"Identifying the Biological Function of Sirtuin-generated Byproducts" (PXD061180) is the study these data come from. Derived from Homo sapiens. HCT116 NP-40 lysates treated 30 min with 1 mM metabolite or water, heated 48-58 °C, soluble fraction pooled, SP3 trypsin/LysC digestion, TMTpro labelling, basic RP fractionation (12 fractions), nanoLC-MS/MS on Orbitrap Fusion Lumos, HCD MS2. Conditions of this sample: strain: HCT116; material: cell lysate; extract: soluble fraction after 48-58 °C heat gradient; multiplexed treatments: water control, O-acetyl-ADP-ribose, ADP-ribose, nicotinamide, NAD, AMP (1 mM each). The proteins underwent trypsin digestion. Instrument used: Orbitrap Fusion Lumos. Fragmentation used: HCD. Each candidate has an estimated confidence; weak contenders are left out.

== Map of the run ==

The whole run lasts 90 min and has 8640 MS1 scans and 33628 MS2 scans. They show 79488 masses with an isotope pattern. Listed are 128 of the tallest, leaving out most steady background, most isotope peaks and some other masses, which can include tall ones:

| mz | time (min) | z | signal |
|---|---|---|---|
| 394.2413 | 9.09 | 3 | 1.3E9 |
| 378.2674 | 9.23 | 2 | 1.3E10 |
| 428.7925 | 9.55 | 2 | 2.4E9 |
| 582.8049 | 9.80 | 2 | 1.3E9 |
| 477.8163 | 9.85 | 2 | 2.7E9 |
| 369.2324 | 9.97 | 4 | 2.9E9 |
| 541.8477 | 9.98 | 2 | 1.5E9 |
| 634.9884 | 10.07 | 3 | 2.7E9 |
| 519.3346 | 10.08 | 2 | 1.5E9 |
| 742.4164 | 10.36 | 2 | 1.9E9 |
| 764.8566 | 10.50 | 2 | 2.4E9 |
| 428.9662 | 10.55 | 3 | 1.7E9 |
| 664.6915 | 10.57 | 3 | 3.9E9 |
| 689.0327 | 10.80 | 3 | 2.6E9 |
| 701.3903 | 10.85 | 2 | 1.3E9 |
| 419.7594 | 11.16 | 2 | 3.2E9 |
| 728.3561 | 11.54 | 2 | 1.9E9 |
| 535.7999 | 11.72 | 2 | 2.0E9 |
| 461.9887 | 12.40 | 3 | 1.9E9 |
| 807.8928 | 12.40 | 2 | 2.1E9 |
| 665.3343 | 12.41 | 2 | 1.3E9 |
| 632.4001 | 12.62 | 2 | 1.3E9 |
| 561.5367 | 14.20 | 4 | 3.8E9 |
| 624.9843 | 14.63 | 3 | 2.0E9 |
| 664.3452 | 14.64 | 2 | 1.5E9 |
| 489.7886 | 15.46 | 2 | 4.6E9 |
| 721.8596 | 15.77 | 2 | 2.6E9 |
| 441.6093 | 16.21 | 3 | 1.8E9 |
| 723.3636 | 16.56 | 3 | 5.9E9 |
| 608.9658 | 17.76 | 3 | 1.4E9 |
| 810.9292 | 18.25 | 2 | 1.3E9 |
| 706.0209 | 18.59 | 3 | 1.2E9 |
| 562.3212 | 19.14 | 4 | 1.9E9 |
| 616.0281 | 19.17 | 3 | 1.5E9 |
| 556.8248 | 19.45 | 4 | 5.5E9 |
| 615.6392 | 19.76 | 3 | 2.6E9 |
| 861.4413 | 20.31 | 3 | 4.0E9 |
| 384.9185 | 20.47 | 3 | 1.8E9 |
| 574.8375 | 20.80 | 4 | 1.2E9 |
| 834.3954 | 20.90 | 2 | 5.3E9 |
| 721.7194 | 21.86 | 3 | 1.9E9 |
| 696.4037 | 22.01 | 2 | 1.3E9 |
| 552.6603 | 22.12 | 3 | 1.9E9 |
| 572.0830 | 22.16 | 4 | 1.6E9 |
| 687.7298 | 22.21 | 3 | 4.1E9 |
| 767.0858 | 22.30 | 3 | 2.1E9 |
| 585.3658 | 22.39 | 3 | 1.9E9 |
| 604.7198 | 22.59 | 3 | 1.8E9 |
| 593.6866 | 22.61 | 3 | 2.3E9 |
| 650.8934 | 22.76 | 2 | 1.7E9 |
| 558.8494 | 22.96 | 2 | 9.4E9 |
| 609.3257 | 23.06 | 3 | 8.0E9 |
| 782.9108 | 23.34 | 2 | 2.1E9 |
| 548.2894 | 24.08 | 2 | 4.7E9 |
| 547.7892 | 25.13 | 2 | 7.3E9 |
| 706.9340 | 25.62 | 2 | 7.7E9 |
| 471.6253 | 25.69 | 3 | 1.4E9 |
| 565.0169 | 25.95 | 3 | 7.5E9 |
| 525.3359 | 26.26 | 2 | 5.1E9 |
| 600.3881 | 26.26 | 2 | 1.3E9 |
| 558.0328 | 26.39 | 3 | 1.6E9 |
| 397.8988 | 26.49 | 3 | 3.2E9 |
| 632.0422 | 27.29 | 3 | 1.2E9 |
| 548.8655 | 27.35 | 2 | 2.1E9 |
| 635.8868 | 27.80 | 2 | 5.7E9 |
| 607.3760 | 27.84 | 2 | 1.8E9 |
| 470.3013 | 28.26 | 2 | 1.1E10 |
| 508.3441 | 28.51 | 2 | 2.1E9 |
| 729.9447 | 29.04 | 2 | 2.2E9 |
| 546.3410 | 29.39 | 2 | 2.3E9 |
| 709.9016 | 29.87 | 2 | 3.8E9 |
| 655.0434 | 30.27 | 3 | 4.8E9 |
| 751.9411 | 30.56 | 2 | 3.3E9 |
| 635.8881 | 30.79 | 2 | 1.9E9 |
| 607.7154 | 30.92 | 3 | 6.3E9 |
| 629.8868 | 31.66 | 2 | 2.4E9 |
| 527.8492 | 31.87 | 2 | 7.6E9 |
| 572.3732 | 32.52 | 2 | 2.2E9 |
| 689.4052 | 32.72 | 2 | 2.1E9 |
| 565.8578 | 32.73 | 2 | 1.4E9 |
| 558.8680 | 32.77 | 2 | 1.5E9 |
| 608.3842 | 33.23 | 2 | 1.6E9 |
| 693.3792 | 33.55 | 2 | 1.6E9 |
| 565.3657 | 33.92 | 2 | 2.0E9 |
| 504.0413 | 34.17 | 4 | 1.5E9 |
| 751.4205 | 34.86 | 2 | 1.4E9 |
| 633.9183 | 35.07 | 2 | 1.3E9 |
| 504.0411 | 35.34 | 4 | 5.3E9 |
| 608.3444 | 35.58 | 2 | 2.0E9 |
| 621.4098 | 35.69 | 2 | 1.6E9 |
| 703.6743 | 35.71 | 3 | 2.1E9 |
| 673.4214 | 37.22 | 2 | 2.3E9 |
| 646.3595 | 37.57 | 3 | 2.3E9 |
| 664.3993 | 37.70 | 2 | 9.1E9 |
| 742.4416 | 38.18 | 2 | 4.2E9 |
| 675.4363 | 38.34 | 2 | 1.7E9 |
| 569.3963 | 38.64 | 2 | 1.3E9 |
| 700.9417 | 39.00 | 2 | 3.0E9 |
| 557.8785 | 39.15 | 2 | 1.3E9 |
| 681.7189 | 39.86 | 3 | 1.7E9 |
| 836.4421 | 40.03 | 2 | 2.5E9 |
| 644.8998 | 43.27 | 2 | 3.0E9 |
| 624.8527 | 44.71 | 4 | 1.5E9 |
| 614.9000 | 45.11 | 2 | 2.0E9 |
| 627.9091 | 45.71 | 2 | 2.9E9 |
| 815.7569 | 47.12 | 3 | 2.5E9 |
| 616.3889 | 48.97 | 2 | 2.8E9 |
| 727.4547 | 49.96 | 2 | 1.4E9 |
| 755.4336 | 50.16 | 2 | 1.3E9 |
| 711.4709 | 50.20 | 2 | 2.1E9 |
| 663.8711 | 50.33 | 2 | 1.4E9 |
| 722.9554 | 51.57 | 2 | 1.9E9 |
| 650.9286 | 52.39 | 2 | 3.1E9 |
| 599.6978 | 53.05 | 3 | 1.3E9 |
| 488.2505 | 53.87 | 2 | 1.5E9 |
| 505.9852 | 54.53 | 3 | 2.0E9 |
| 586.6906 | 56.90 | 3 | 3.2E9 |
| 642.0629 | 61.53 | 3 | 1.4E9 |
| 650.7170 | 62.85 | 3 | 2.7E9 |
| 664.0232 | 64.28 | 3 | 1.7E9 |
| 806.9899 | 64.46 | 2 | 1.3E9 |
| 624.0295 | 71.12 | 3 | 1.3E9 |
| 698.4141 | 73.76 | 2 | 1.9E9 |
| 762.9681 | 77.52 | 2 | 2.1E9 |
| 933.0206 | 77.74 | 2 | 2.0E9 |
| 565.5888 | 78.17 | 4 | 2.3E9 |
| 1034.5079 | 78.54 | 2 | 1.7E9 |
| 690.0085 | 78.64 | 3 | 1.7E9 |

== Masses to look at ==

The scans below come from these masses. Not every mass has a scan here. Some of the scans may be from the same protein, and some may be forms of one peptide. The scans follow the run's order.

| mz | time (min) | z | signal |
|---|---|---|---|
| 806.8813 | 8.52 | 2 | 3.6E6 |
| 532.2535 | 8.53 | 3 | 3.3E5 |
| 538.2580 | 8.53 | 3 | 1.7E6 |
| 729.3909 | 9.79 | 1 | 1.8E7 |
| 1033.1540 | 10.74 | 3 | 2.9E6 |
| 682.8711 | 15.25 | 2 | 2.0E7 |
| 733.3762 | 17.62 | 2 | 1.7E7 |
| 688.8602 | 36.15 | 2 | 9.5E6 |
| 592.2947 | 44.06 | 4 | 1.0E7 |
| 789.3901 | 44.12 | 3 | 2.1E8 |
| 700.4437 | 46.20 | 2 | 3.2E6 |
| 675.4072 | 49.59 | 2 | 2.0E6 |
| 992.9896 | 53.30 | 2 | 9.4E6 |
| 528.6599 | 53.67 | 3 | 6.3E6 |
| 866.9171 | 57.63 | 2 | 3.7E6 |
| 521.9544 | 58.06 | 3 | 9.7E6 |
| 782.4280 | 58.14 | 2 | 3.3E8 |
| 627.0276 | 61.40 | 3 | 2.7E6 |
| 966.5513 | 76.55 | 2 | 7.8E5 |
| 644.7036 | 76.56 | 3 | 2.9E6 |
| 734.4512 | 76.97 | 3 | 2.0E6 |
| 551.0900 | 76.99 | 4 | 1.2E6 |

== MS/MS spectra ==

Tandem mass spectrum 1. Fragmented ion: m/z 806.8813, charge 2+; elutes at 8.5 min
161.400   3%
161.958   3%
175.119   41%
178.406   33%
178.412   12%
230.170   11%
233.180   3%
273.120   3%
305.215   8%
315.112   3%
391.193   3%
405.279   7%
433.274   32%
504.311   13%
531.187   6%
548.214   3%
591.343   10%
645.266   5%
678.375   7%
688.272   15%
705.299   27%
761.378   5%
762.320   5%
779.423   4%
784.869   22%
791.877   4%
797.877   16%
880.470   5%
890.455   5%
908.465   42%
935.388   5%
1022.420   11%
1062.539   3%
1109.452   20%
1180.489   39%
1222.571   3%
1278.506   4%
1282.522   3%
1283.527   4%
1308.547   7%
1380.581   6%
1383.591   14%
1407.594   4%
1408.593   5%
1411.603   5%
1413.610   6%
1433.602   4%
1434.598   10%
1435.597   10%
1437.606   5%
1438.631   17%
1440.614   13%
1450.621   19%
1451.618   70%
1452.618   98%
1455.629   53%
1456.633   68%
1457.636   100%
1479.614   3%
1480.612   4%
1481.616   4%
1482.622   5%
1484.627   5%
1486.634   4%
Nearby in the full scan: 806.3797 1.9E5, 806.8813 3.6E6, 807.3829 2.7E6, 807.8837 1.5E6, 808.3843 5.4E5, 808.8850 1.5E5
Suggested sequence: (+304.21)-QASSETPGC(+57.02)TDR
Reliability: 0.98
From: TBC1 domain family member 5 (TBC1D5, Q92609)
Peak assignments:
175.119	y1 +R
391.193	y3 +TD
705.299	y6 +PGC(+57.02)
935.388	y8 +ET
1022.420	y9 +S
1109.452	y10 +S
1180.489	y11 +A
433.274	b1 +(+304.21)-Q
504.311	b2 +A
591.343	b3 +S
678.375	b4 +S
908.465	b6 +ET
1062.539	b8 +PG
1222.571	b9 +C(+57.02)
273.120	y2-NH3
688.272	y6-NH3
890.455	b6-H2O
405.279	a1
880.470	a6
797.877	precursor-H2O++
315.112	int PGC(+57.02)
531.187	int PGC(+57.02)TD
305.215	tag ion

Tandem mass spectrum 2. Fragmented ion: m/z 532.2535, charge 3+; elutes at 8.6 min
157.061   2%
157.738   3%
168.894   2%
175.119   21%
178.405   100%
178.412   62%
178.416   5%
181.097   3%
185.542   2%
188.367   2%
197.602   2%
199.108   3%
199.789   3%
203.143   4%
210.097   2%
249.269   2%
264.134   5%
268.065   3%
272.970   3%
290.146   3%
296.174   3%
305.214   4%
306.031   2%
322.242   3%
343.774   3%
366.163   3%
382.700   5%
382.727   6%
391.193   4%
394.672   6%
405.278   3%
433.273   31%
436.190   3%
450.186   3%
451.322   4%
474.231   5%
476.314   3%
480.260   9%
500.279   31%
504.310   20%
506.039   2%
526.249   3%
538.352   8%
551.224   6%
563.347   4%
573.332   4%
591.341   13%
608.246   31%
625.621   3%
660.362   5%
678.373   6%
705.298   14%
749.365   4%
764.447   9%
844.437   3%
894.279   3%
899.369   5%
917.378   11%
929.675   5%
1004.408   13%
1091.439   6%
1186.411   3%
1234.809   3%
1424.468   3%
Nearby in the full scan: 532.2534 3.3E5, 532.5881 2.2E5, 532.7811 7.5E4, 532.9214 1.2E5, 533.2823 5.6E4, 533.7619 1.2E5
Against scan 1, the neutral mass is about 18.01 Da lighter. Recurring here: that scan's b1, b2, b3, b4, y1, y3 and y6. Shifted by that mass: scan 1's y8 to 917.378, y9 to 1004.408, y10 to 1091.439.
Suggested sequence: (+304.21)-QASSET(-18.01)PGC(+57.02)TDR
Reliability: 0.85
Competing matches: (+304.21)-QASSE(-18.01)TPGC(+57.02)TDR (confidence 0.05)
Localization is not certain.
From: TBC1 domain family member 5 (TBC1D5, Q92609)
Peak assignments, assuming the first:
175.119	y1 +R
290.146	y2 +D
391.193	y3 +T
551.224	y4 +C(+57.02)
608.246	y5 +G
705.298	y6 +P
394.672	y7++ +T(-18.01)
917.378	y8 +E
1004.408	y9 +S
1091.439	y10 +S
433.273	b1 +(+304.21)-Q
504.310	b2 +A
591.341	b3 +S
678.373	b4 +S
899.369	y8-H2O
450.186	y8-H2O++
573.332	b3-H2O
660.362	b4-H2O
405.278	a1
476.314	a2
563.347	a3
526.249	precursor-H2O+++
305.214	tag ion

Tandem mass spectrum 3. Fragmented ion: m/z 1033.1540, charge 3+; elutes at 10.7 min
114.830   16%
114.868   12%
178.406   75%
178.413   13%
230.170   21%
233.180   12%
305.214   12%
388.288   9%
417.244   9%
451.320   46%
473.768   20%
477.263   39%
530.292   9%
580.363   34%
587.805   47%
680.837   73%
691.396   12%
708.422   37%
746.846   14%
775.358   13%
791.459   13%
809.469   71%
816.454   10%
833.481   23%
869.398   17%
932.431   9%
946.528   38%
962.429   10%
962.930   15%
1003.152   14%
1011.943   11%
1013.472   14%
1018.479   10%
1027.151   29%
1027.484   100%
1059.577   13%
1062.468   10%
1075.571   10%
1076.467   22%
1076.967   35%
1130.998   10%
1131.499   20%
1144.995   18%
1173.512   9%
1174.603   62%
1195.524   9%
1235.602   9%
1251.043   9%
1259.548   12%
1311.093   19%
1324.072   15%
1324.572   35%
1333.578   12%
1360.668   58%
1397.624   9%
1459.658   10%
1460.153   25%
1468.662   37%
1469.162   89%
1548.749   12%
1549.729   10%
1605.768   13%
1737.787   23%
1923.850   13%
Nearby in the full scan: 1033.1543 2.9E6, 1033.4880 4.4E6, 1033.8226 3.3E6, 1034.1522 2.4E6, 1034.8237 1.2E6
Suggested sequence: (+304.21)-GDLSRPEDADTSGPC(+57.02)C(+57.02)EHTQEK(+304.21)
Reliability: 0.99
From: Tether containing UBX domain for GLUT4 (ASPSCR1, Q9BZE9)
Peak assignments:
451.320	y1 +K(+304.21)
580.363	y2 +E
708.422	y3 +Q
809.469	y4 +T
946.528	y5 +H
473.768	y5++
1075.571	y6 +E
1235.602	y7 +C(+57.02)
746.846	y9++ +PC(+57.02)
775.358	y10++ +G
1737.787	y12 +TS
869.398	y12++
1923.850	y14 +AD
962.429	y14++
1311.093	y20++
477.263	b2 +(+304.21)-GD
833.481	b5 +LSR
417.244	b5++
1059.577	b7 +PE
530.292	b7++
1174.603	b8 +D
587.805	b8++
1360.668	b10 +AD
680.837	b10++
1548.749	b12 +TS
1605.768	b13 +G
1011.943	b16++ +PC(+57.02)C(+57.02)
1076.467	b17++ +E
1144.995	b18++ +H
1195.524	b19++ +T
1259.548	b20++ +Q
1324.072	b21++ +E
691.396	y3-NH3
791.459	y4-H2O
816.454	b5-NH3
1251.043	b20-NH3++
1027.151	precursor-H2O+++
1027.484	precursor-NH3+++
305.214	tag ion
962.930	y14++ 13C
1076.967	b17++ 13C
1324.572	b21++ 13C

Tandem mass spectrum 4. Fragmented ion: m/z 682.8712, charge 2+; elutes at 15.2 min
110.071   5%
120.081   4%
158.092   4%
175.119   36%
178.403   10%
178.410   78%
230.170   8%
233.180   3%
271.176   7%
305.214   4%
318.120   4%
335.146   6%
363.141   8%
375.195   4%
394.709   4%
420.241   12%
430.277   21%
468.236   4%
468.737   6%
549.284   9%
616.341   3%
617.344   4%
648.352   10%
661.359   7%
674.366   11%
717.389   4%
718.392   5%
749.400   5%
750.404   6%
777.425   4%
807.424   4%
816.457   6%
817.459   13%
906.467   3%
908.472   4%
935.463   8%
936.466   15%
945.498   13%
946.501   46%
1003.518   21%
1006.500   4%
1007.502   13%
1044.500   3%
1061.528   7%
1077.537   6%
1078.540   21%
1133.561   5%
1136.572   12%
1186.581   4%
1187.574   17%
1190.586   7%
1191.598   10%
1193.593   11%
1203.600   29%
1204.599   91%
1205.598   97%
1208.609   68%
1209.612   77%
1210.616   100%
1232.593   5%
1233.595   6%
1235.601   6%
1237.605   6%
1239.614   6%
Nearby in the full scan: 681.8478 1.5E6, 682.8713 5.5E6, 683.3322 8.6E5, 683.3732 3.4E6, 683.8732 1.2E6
Suggested sequence: (+304.21)-DEVTGEAALR
Reliability: 0.99
From: Tether containing UBX domain for GLUT4 (ASPSCR1, Q9BZE9)
Peak assignments:
175.119	y1 +R
430.277	y4 +AAL
616.341	y6 +GE
717.389	y7 +T
816.457	y8 +V
945.498	y9 +E
420.241	b1 +(+304.21)-D
549.284	b2 +E
648.352	b3 +V
749.400	b4 +T
935.463	b6 +GE
1006.500	b7 +A
1077.537	b8 +A
158.092	y1-NH3
271.176	y2-NH3
305.214	tag ion

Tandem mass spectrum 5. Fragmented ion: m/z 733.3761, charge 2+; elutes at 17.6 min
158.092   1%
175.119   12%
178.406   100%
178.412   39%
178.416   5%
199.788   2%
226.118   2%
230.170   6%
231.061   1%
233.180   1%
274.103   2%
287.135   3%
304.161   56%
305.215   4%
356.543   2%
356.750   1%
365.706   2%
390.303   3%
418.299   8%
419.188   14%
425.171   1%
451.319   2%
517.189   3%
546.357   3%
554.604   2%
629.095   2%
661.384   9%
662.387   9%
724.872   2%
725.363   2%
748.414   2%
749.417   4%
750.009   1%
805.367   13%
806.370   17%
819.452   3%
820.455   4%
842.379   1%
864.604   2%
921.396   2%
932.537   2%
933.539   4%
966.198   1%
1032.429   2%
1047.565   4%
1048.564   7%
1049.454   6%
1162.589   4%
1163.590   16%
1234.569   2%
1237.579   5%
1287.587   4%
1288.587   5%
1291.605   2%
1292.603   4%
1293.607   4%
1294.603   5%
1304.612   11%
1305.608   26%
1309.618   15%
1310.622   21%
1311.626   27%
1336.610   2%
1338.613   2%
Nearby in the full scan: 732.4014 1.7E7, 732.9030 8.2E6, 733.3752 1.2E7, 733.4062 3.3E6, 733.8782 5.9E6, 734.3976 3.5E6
Suggested sequence: (+304.21)-LQDSALDDER
Reliability: 0.99
From: GRB10-interacting GYF protein 2 (GIGYF2, Q6Y7W6)
Peak assignments:
175.119	y1 +R
304.161	y2 +E
419.188	y3 +D
805.367	y7
418.299	b1 +(+304.21)-L
546.357	b2 +Q
661.384	b3 +D
748.414	b4 +S
819.452	b5 +A
932.537	b6 +L
1047.565	b7 +D
1162.589	b8 +D
158.092	y1-NH3
287.135	y2-NH3
517.189	y4-NH3
390.303	a1
274.103	int DSA
305.215	tag ion

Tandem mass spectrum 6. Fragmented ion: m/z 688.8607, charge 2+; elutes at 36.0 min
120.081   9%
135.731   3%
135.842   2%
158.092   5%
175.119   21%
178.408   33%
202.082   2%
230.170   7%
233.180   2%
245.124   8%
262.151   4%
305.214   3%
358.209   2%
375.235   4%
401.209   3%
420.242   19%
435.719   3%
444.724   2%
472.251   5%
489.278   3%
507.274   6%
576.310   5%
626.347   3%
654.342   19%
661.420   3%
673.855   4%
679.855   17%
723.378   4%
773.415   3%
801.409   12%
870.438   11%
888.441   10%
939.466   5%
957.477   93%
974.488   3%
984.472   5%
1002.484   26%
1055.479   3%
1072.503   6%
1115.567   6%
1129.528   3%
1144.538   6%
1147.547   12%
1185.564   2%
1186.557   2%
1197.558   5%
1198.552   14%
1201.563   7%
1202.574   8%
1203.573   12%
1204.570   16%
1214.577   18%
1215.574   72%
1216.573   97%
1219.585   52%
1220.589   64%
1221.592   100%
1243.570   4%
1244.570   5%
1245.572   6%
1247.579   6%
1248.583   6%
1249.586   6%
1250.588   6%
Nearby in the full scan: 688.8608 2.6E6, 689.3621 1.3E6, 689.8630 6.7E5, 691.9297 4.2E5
Suggested sequence: (+304.21)-DSFFSNISR
Reliability: 0.99
From: TBC1 domain family member 5 (TBC1D5, Q92609)
Peak assignments:
175.119	y1 +R
262.151	y2 +S
375.235	y3 +I
489.278	y4 +N
576.310	y5 +S
723.378	y6 +F
870.438	y7 +F
957.477	y8 +S
420.242	b1 +(+304.21)-D
507.274	b2 +S
654.342	b3 +F
801.409	b4 +F
888.441	b5 +S
1002.484	b6 +N
1115.567	b7 +I
158.092	y1-NH3
245.124	y2-NH3
358.209	y3-NH3
472.251	y4-NH3
939.466	y8-H2O
984.472	b6-H2O
1185.564	b8-NH3
626.347	a3
773.415	a4
974.488	a6
679.855	precursor-H2O++
120.081	immonium F
305.214	tag ion

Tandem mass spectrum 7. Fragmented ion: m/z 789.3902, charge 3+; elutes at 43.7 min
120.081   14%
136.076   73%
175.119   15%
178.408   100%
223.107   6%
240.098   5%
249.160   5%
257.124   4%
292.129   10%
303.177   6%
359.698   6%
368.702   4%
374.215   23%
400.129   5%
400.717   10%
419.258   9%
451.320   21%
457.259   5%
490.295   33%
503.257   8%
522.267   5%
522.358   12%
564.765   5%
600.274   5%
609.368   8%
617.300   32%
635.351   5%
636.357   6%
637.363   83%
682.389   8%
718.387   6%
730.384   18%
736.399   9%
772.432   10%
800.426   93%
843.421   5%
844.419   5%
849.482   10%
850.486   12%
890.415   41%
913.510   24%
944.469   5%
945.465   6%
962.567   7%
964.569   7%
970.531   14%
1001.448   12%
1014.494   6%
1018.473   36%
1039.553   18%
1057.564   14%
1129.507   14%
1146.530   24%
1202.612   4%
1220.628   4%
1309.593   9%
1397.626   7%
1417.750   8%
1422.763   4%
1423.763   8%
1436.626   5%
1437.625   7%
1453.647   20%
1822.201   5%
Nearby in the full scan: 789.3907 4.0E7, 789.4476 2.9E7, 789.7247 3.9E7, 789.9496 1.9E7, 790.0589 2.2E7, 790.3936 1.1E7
Suggested sequence: (+304.21)-NAFYIGSYQQC(+57.02)INEAQR
Reliability: 0.99
From: Coatomer subunit epsilon (COPE, O14579)
Peak assignments:
175.119	y1 +R
303.177	y2 +Q
374.215	y3 +A
503.257	y4 +E
617.300	y5 +N
730.384	y6 +I
890.415	y7 +C(+57.02)
1018.473	y8 +Q
1146.530	y9 +Q
1309.593	y10 +Y
1453.647	y12 +GS
419.258	b1 +(+304.21)-N
490.295	b2 +A
637.363	b3 +F
800.426	b4 +Y
913.510	b5 +I
970.531	b6 +G
1057.564	b7 +S
1220.628	b8 +Y
600.274	y5-NH3
1001.448	y8-NH3
1129.507	y9-NH3
564.765	y9-H2O++
1436.626	y12-NH3
1039.553	b7-H2O
1202.612	b8-H2O
609.368	a3
772.432	a4
257.124	int QQ
292.129	int YQ
120.081	immonium F
136.076	immonium Y
1437.625	y12-NH3 13C
Probably mixed in: (+304.21)-GC(+57.02)ITIIGGGDTATC(+57.02)C(+57.02)AK(+304.21)/3 at m/z 788.41, with y1 451.320, b2 522.267, y2 522.358, b3 635.351, y3 682.389, b4 736.399, b5 849.482, b6 962.567

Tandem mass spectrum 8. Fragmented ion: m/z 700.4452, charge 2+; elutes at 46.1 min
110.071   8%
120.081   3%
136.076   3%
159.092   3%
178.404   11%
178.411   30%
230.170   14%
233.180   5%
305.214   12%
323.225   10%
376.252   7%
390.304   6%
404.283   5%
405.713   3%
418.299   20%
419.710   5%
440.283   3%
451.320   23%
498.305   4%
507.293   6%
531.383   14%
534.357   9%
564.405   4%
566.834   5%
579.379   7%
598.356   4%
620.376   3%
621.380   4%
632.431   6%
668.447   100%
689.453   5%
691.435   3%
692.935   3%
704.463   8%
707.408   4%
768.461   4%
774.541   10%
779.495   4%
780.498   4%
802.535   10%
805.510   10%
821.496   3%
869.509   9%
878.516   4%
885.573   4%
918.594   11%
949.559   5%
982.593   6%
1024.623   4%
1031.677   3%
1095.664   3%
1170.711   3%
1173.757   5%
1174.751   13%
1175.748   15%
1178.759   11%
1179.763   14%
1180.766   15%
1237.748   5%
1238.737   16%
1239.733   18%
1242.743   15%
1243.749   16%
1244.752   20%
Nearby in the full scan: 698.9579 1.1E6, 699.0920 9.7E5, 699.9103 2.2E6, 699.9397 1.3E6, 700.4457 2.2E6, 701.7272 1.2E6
Suggested sequence: (+304.21)-LITGIM(+15.99)K(+304.21)
Reliability: 0.99
From: Glutathione S-transferase kappa 1 (GSTK1, Q9Y2Q3)
Peak assignments:
451.320	y1 +K(+304.21)
598.356	y2 +M(+15.99)
768.461	y4 +GI
869.509	y5 +T
982.593	y6 +I
418.299	b1 +(+304.21)-L
531.383	b2 +I
632.431	b3 +T
689.453	b4 +G
802.535	b5 +I
534.357	y2-CH4SO
704.463	y4-CH4SO
805.510	y5-CH4SO
918.594	y6-CH4SO
885.573	b6-CH4SO
390.304	a1
774.541	a5
668.447	precursor-CH4SO++
691.435	precursor-H2O++
305.214	tag ion

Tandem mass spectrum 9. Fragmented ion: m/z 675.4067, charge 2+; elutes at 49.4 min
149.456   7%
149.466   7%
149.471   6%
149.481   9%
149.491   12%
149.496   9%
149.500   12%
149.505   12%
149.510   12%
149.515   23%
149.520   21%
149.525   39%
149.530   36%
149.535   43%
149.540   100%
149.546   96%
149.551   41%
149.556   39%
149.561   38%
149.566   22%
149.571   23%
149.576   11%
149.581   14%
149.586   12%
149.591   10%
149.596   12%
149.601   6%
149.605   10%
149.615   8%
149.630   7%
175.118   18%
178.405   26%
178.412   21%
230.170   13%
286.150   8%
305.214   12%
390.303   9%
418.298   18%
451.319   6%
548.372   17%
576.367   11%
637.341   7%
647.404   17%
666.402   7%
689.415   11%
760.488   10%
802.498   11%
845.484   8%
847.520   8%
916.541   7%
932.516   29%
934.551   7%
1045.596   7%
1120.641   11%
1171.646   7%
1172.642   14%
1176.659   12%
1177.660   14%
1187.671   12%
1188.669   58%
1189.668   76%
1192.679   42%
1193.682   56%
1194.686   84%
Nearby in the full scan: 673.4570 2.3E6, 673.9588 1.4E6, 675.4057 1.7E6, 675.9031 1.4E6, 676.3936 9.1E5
Suggested sequence: (+304.21)-LSAALSSLQR
Reliability: 0.90
From: Calmodulin-regulated spectrin-associated protein 3 (CAMSAP3, Q9P1Y5)
Peak assignments:
175.118	y1 +R
845.484	y8
932.516	y9 +S
418.298	b1 +(+304.21)-L
576.367	b3 +SA
647.404	b4 +A
760.488	b5 +L
847.520	b6 +S
934.551	b7 +S
286.150	y2-NH3
916.541	b7-H2O
390.303	a1
548.372	a3
666.402	precursor-H2O++
305.214	tag ion

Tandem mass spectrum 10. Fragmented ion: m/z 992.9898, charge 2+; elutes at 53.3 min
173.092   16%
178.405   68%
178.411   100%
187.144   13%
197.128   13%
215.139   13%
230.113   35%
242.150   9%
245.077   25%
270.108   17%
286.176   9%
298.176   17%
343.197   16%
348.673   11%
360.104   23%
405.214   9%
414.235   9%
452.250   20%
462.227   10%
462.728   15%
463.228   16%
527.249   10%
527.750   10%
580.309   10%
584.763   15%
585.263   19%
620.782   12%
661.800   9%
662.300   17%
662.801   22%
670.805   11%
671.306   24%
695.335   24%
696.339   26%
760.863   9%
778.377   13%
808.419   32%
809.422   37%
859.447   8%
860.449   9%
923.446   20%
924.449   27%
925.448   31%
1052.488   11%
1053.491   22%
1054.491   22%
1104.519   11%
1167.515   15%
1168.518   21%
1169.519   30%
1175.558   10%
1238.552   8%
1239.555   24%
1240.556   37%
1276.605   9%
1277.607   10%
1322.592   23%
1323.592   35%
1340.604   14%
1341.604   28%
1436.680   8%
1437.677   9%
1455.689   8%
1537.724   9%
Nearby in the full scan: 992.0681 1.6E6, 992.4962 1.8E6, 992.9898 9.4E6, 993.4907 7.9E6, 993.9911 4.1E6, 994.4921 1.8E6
Suggested sequence: (+304.21)-M(+15.99)QDLDEDATLTQLAT
Reliability: 0.99
From: Coatomer subunit epsilon (COPE, O14579)
Peak assignments:
452.250	b1 +(+304.21)-M(+15.99)
580.309	b2 +Q
695.335	b3 +D
808.419	b4 +L
923.446	b5 +D
1052.488	b6 +E
1167.515	b7 +D
1238.552	b8 +A
173.092	y2-H2O
286.176	y3-H2O
414.235	y4-H2O
859.447	b5-CH4SO
860.449	b5-CH4SO 13C

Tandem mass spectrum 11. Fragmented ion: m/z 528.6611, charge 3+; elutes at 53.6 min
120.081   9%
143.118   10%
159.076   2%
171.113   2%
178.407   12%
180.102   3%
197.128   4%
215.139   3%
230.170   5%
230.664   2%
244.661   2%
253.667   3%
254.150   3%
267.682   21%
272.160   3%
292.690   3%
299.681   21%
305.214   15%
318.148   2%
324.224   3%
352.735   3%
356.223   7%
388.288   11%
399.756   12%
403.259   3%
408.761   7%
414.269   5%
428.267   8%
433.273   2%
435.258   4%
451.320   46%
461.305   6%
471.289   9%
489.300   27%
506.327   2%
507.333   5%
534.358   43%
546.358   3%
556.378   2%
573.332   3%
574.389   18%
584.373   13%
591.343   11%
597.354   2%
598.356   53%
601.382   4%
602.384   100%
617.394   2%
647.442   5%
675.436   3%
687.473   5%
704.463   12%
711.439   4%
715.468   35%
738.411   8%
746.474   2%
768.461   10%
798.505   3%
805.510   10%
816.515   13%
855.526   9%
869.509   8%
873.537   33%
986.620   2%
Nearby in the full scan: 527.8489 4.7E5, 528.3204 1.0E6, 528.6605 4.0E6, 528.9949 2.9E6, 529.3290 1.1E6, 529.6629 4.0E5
Compared with scan 8, the neutral mass is about 184.09 Da heavier. Recurring here: scan 8's y1, y2, y4 and y5. Shifted by that mass: that scan's b1 to 602.384 (b3 here), b2 to 715.468 (b4 here), b3 to 816.515 (b5 here), b4 to 873.537 (b6 here), b5 to 986.620 (b7 here).
Suggested sequence: (+304.21)-PSLITGIM(+15.99)K(+304.21)
Reliability: 0.99
From: Glutathione S-transferase kappa 1 (GSTK1, Q9Y2Q3)
Peak assignments:
451.320	y1 +K(+304.21)
598.356	y2 +M(+15.99)
299.681	y2++
711.439	y3 +I
356.223	y3++
768.461	y4 +G
869.509	y5 +T
435.258	y5++
489.300	b2 +(+304.21)-PS
602.384	b3 +L
715.468	b4 +I
816.515	b5 +T
873.537	b6 +G
986.620	b7 +I
534.358	y2-CH4SO
267.682	y2-CH4SO++
647.442	y3-CH4SO
324.224	y3-CH4SO++
704.463	y4-CH4SO
805.510	y5-CH4SO
403.259	y5-CH4SO++
471.289	b2-H2O
584.373	b3-H2O
798.505	b5-H2O
855.526	b6-H2O
461.305	a2
574.389	a3
687.473	a4
143.118	int GI-CO
159.076	int TG
171.113	int GI
197.128	int IT-H2O
215.139	int IT
254.150	int ITG-H2O
272.160	int ITG
318.148	int GIM(+15.99)
305.214	tag ion

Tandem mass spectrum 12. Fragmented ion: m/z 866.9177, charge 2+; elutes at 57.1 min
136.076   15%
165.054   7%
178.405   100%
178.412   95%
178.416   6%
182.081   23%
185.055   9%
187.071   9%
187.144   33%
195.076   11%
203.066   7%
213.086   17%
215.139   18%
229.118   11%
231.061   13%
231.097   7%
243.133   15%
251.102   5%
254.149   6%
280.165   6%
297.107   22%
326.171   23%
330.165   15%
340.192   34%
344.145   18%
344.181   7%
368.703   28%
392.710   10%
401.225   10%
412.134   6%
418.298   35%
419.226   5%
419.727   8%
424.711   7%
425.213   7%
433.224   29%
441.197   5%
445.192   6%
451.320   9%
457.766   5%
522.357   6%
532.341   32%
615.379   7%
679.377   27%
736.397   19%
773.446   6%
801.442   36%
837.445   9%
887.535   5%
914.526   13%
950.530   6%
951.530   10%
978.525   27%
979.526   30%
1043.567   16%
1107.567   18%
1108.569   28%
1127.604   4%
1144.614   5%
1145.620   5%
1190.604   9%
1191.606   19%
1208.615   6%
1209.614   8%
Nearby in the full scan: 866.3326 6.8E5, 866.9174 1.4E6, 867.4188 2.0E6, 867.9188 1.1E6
Suggested sequence: (+304.21)-LNM(+15.99)GEIETLDDY
Reliability: 0.99
From: GRB10-interacting GYF protein 2 (GIGYF2, Q6Y7W6)
Peak assignments:
182.081	y1 +Y
297.107	y2 +D
412.134	y3 +D
418.298	b1 +(+304.21)-L
532.341	b2 +N
679.377	b3 +M(+15.99)
736.397	b4 +G
978.525	b6 +EI
1107.567	b7 +E
1208.615	b8 +T
615.379	b3-CH4SO
801.442	b5-CH4SO
914.526	b6-CH4SO
1043.567	b7-CH4SO
1144.614	b8-CH4SO
1190.604	b8-H2O
950.530	a6
326.171	int IET-H2O
330.165	int TLD
344.145	int LDD
344.181	int IET
445.192	int TLDD
136.076	immonium Y
979.526	b6 13C
1145.620	b8-CH4SO 13C
1209.614	b8 13C

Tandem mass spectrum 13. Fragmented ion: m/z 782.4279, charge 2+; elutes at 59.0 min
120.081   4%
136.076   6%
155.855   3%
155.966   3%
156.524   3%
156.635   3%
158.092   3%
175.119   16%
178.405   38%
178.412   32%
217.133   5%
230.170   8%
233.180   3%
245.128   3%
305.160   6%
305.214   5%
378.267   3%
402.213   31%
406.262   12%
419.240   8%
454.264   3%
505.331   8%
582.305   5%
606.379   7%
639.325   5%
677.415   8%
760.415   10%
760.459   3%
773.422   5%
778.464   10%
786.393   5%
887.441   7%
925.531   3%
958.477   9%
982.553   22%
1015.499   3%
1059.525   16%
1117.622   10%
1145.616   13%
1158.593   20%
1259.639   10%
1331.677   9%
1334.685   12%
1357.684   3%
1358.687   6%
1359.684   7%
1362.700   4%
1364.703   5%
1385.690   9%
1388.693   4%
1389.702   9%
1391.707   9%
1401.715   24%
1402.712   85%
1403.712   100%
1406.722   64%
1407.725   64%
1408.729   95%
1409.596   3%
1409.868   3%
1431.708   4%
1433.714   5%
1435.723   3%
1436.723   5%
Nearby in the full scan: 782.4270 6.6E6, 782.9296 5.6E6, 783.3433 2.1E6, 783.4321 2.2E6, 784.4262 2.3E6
Suggested sequence: (+304.21)-TVTATFGYPFR
Reliability: 0.99
From: Synaptophysin-like protein 1 (SYPL1, Q16563)
Peak assignments:
175.119	y1 +R
419.240	y3 +PF
582.305	y4 +Y
639.325	y5 +G
786.393	y6 +F
887.441	y7 +T
958.477	y8 +A
1059.525	y9 +T
1158.593	y10 +V
406.262	b1 +(+304.21)-T
505.331	b2 +V
606.379	b3 +T
677.415	b4 +A
778.464	b5 +T
925.531	b6 +F
982.553	b7 +G
1145.616	b8 +Y
158.092	y1-NH3
305.160	y2-NH3
402.213	y3-NH3
760.459	b5-H2O
378.267	a1
1117.622	a8
773.422	precursor-H2O++
120.081	immonium F
136.076	immonium Y
305.214	tag ion

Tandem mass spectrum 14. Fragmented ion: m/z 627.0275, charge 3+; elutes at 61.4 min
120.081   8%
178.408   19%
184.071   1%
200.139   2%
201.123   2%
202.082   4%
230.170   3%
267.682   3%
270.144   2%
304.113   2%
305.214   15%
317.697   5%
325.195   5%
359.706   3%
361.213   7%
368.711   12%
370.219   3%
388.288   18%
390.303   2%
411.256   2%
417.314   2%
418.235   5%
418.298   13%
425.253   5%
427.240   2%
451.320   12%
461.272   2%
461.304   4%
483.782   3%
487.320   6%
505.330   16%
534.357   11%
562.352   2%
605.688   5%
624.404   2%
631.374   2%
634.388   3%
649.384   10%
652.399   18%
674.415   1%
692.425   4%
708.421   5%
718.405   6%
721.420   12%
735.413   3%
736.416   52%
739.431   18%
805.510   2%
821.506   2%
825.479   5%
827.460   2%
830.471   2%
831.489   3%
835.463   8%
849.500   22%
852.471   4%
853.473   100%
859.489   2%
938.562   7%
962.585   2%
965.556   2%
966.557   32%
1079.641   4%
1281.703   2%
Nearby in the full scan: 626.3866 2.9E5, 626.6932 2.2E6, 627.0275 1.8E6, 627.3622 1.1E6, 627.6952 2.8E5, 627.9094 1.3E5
Suggested sequence: no peptide assigned

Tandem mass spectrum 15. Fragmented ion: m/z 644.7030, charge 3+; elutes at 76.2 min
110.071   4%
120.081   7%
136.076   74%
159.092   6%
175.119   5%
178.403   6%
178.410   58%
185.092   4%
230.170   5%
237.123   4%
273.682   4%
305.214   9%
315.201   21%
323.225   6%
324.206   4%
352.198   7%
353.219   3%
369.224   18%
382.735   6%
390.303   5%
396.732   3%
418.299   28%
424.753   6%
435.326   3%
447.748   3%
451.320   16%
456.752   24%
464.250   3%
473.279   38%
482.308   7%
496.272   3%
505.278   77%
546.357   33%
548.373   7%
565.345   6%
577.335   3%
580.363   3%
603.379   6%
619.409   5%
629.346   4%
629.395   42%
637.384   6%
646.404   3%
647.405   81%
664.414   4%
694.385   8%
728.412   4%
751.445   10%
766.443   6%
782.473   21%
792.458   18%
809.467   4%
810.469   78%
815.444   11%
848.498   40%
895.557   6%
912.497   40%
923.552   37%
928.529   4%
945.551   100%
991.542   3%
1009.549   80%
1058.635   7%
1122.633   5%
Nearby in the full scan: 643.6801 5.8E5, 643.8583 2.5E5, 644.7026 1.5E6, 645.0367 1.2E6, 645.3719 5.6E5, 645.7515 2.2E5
Suggested sequence: (+304.21)-LQTYLPPSVM(+15.99)LPPR
Reliability: 0.99
From: WD repeat-containing protein 26 (WDR26, Q9H7D7)
Peak assignments:
175.119	y1 +R
369.224	y3 +PP
482.308	y4 +L
629.346	y5 +M(+15.99)
728.412	y6 +V
815.444	y7 +S
912.497	y8 +P
456.752	y8++
1009.549	y9 +P
505.278	y9++
1122.633	y10 +L
418.299	b1 +(+304.21)-L
546.357	b2 +Q
647.405	b3 +T
810.469	b4 +Y
923.552	b5 +L
352.198	y3-NH3
565.345	y5-CH4SO
664.414	y6-CH4SO
751.445	y7-CH4SO
848.498	y8-CH4SO
424.753	y8-CH4SO++
447.748	y8-H2O++
945.551	y9-CH4SO
991.542	y9-H2O
473.279	y9-CH4SO++
496.272	y9-H2O++
1058.635	y10-CH4SO
629.395	b3-H2O
792.458	b4-H2O
390.303	a1
619.409	a3
782.473	a4
895.557	a5
185.092	int PS
136.076	immonium Y
305.214	tag ion

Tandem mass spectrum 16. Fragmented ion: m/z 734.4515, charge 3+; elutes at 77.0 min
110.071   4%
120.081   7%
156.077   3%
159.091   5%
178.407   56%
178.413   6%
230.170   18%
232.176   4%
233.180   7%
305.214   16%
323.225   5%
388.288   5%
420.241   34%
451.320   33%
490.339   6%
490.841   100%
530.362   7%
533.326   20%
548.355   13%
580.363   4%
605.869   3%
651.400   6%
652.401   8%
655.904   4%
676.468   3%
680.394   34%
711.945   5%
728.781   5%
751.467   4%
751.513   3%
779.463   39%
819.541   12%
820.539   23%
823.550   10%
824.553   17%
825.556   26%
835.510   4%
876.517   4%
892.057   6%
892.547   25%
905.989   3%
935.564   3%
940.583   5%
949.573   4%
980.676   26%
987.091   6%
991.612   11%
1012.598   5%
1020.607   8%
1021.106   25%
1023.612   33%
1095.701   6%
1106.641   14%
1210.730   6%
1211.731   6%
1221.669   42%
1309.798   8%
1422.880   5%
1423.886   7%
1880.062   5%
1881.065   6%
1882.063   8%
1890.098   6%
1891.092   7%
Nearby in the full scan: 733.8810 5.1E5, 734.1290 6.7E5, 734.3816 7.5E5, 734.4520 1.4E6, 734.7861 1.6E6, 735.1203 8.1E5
Suggested sequence: (+304.21)-DLFVIVDDPK(+304.21)K(+304.21)
Reliability: 0.99
From: Sorting nexin-30 (SNX30, Q5VWJ9)
Peak assignments:
451.320	y1 +K(+304.21)
980.676	y3 +PK(+304.21)
490.841	y3++
1095.701	y4 +D
548.355	y4++
1210.730	y5 +D
605.869	y5++
1309.798	y6 +V
1422.880	y7 +I
711.945	y7++
420.241	b1 +(+304.21)-D
533.326	b2 +L
680.394	b3 +F
779.463	b4 +V
892.547	b5 +I
991.612	b6 +V
1106.641	b7 +D
1221.669	b8 +D
652.401	a3
751.467	a4
728.781	precursor-NH3+++
530.362	int PK(+304.21)
120.081	immonium F
305.214	tag ion
1211.731	y5 13C
1423.886	y7 13C

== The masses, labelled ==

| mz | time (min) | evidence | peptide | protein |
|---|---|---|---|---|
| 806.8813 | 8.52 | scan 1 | (+304.21)-QASSETPGC(+57.02)TDR | TBC1D5 |
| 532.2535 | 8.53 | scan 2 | (+304.21)-QASSET(-18.01)PGC(+57.02)TDR (site uncertain) | TBC1D5 |
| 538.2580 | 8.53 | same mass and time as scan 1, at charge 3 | (+304.21)-QASSETPGC(+57.02)TDR | TBC1D5 |
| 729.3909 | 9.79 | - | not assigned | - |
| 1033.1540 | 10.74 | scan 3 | (+304.21)-GDLSRPEDADTSGPC(+57.02)C(+57.02)EHTQEK(+304.21) | ASPSCR1 |
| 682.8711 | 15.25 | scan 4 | (+304.21)-DEVTGEAALR | ASPSCR1 |
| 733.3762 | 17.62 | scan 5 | (+304.21)-LQDSALDDER | GIGYF2 |
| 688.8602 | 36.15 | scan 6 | (+304.21)-DSFFSNISR | TBC1D5 |
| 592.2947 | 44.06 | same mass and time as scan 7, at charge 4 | (+304.21)-NAFYIGSYQQC(+57.02)INEAQR | COPE |
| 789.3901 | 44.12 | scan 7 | (+304.21)-NAFYIGSYQQC(+57.02)INEAQR | COPE |
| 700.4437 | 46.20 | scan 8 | (+304.21)-LITGIM(+15.99)K(+304.21) | GSTK1 |
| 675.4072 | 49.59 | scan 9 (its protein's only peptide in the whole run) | (+304.21)-LSAALSSLQR | CAMSAP3 (rests on one peptide) |
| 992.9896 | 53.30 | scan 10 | (+304.21)-M(+15.99)QDLDEDATLTQLAT | COPE |
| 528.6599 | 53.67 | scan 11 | (+304.21)-PSLITGIM(+15.99)K(+304.21) | GSTK1 |
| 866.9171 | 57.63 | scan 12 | (+304.21)-LNM(+15.99)GEIETLDDY | GIGYF2 |
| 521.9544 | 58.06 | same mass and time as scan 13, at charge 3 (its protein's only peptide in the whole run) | (+304.21)-TVTATFGYPFR | SYPL1 (rests on one peptide) |
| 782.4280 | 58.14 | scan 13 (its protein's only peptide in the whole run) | (+304.21)-TVTATFGYPFR | SYPL1 (rests on one peptide) |
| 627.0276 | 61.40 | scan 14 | not assigned | - |
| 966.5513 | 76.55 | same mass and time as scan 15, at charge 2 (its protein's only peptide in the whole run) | (+304.21)-LQTYLPPSVM(+15.99)LPPR | WDR26 (rests on one peptide) |
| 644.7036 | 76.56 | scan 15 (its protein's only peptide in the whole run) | (+304.21)-LQTYLPPSVM(+15.99)LPPR | WDR26 (rests on one peptide) |
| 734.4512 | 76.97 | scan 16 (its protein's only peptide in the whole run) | (+304.21)-DLFVIVDDPK(+304.21)K(+304.21) | SNX30 (rests on one peptide) |
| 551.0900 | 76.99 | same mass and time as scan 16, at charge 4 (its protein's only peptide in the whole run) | (+304.21)-DLFVIVDDPK(+304.21)K(+304.21) | SNX30 (rests on one peptide) |

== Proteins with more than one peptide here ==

- Scans 1, 2 and 6: 2 peptides of TBC1 domain family member 5 (TBC1D5, Q92609). These scans cover residues 563-571 and 698-709 of its 795 residues.
- Scans 3 and 4: 2 peptides of Tether containing UBX domain for GLUT4 (ASPSCR1, Q9BZE9). These scans cover residues 143-152 and 210-231 of its 553 residues.
- Scans 5 and 12: 2 peptides of GRB10-interacting GYF protein 2 (GIGYF2, Q6Y7W6). These scans cover residues 502-511 and 1288-1299 of its 1299 residues.
- Scans 7 and 10: 2 peptides of Coatomer subunit epsilon (COPE, O14579). These scans cover residues 24-40 and 172-186 of its 308 residues.
- Scans 8 and 11: 2 peptides of Glutathione S-transferase kappa 1 (GSTK1, Q9Y2Q3). These scans cover residues 41-49 of its 226 residues.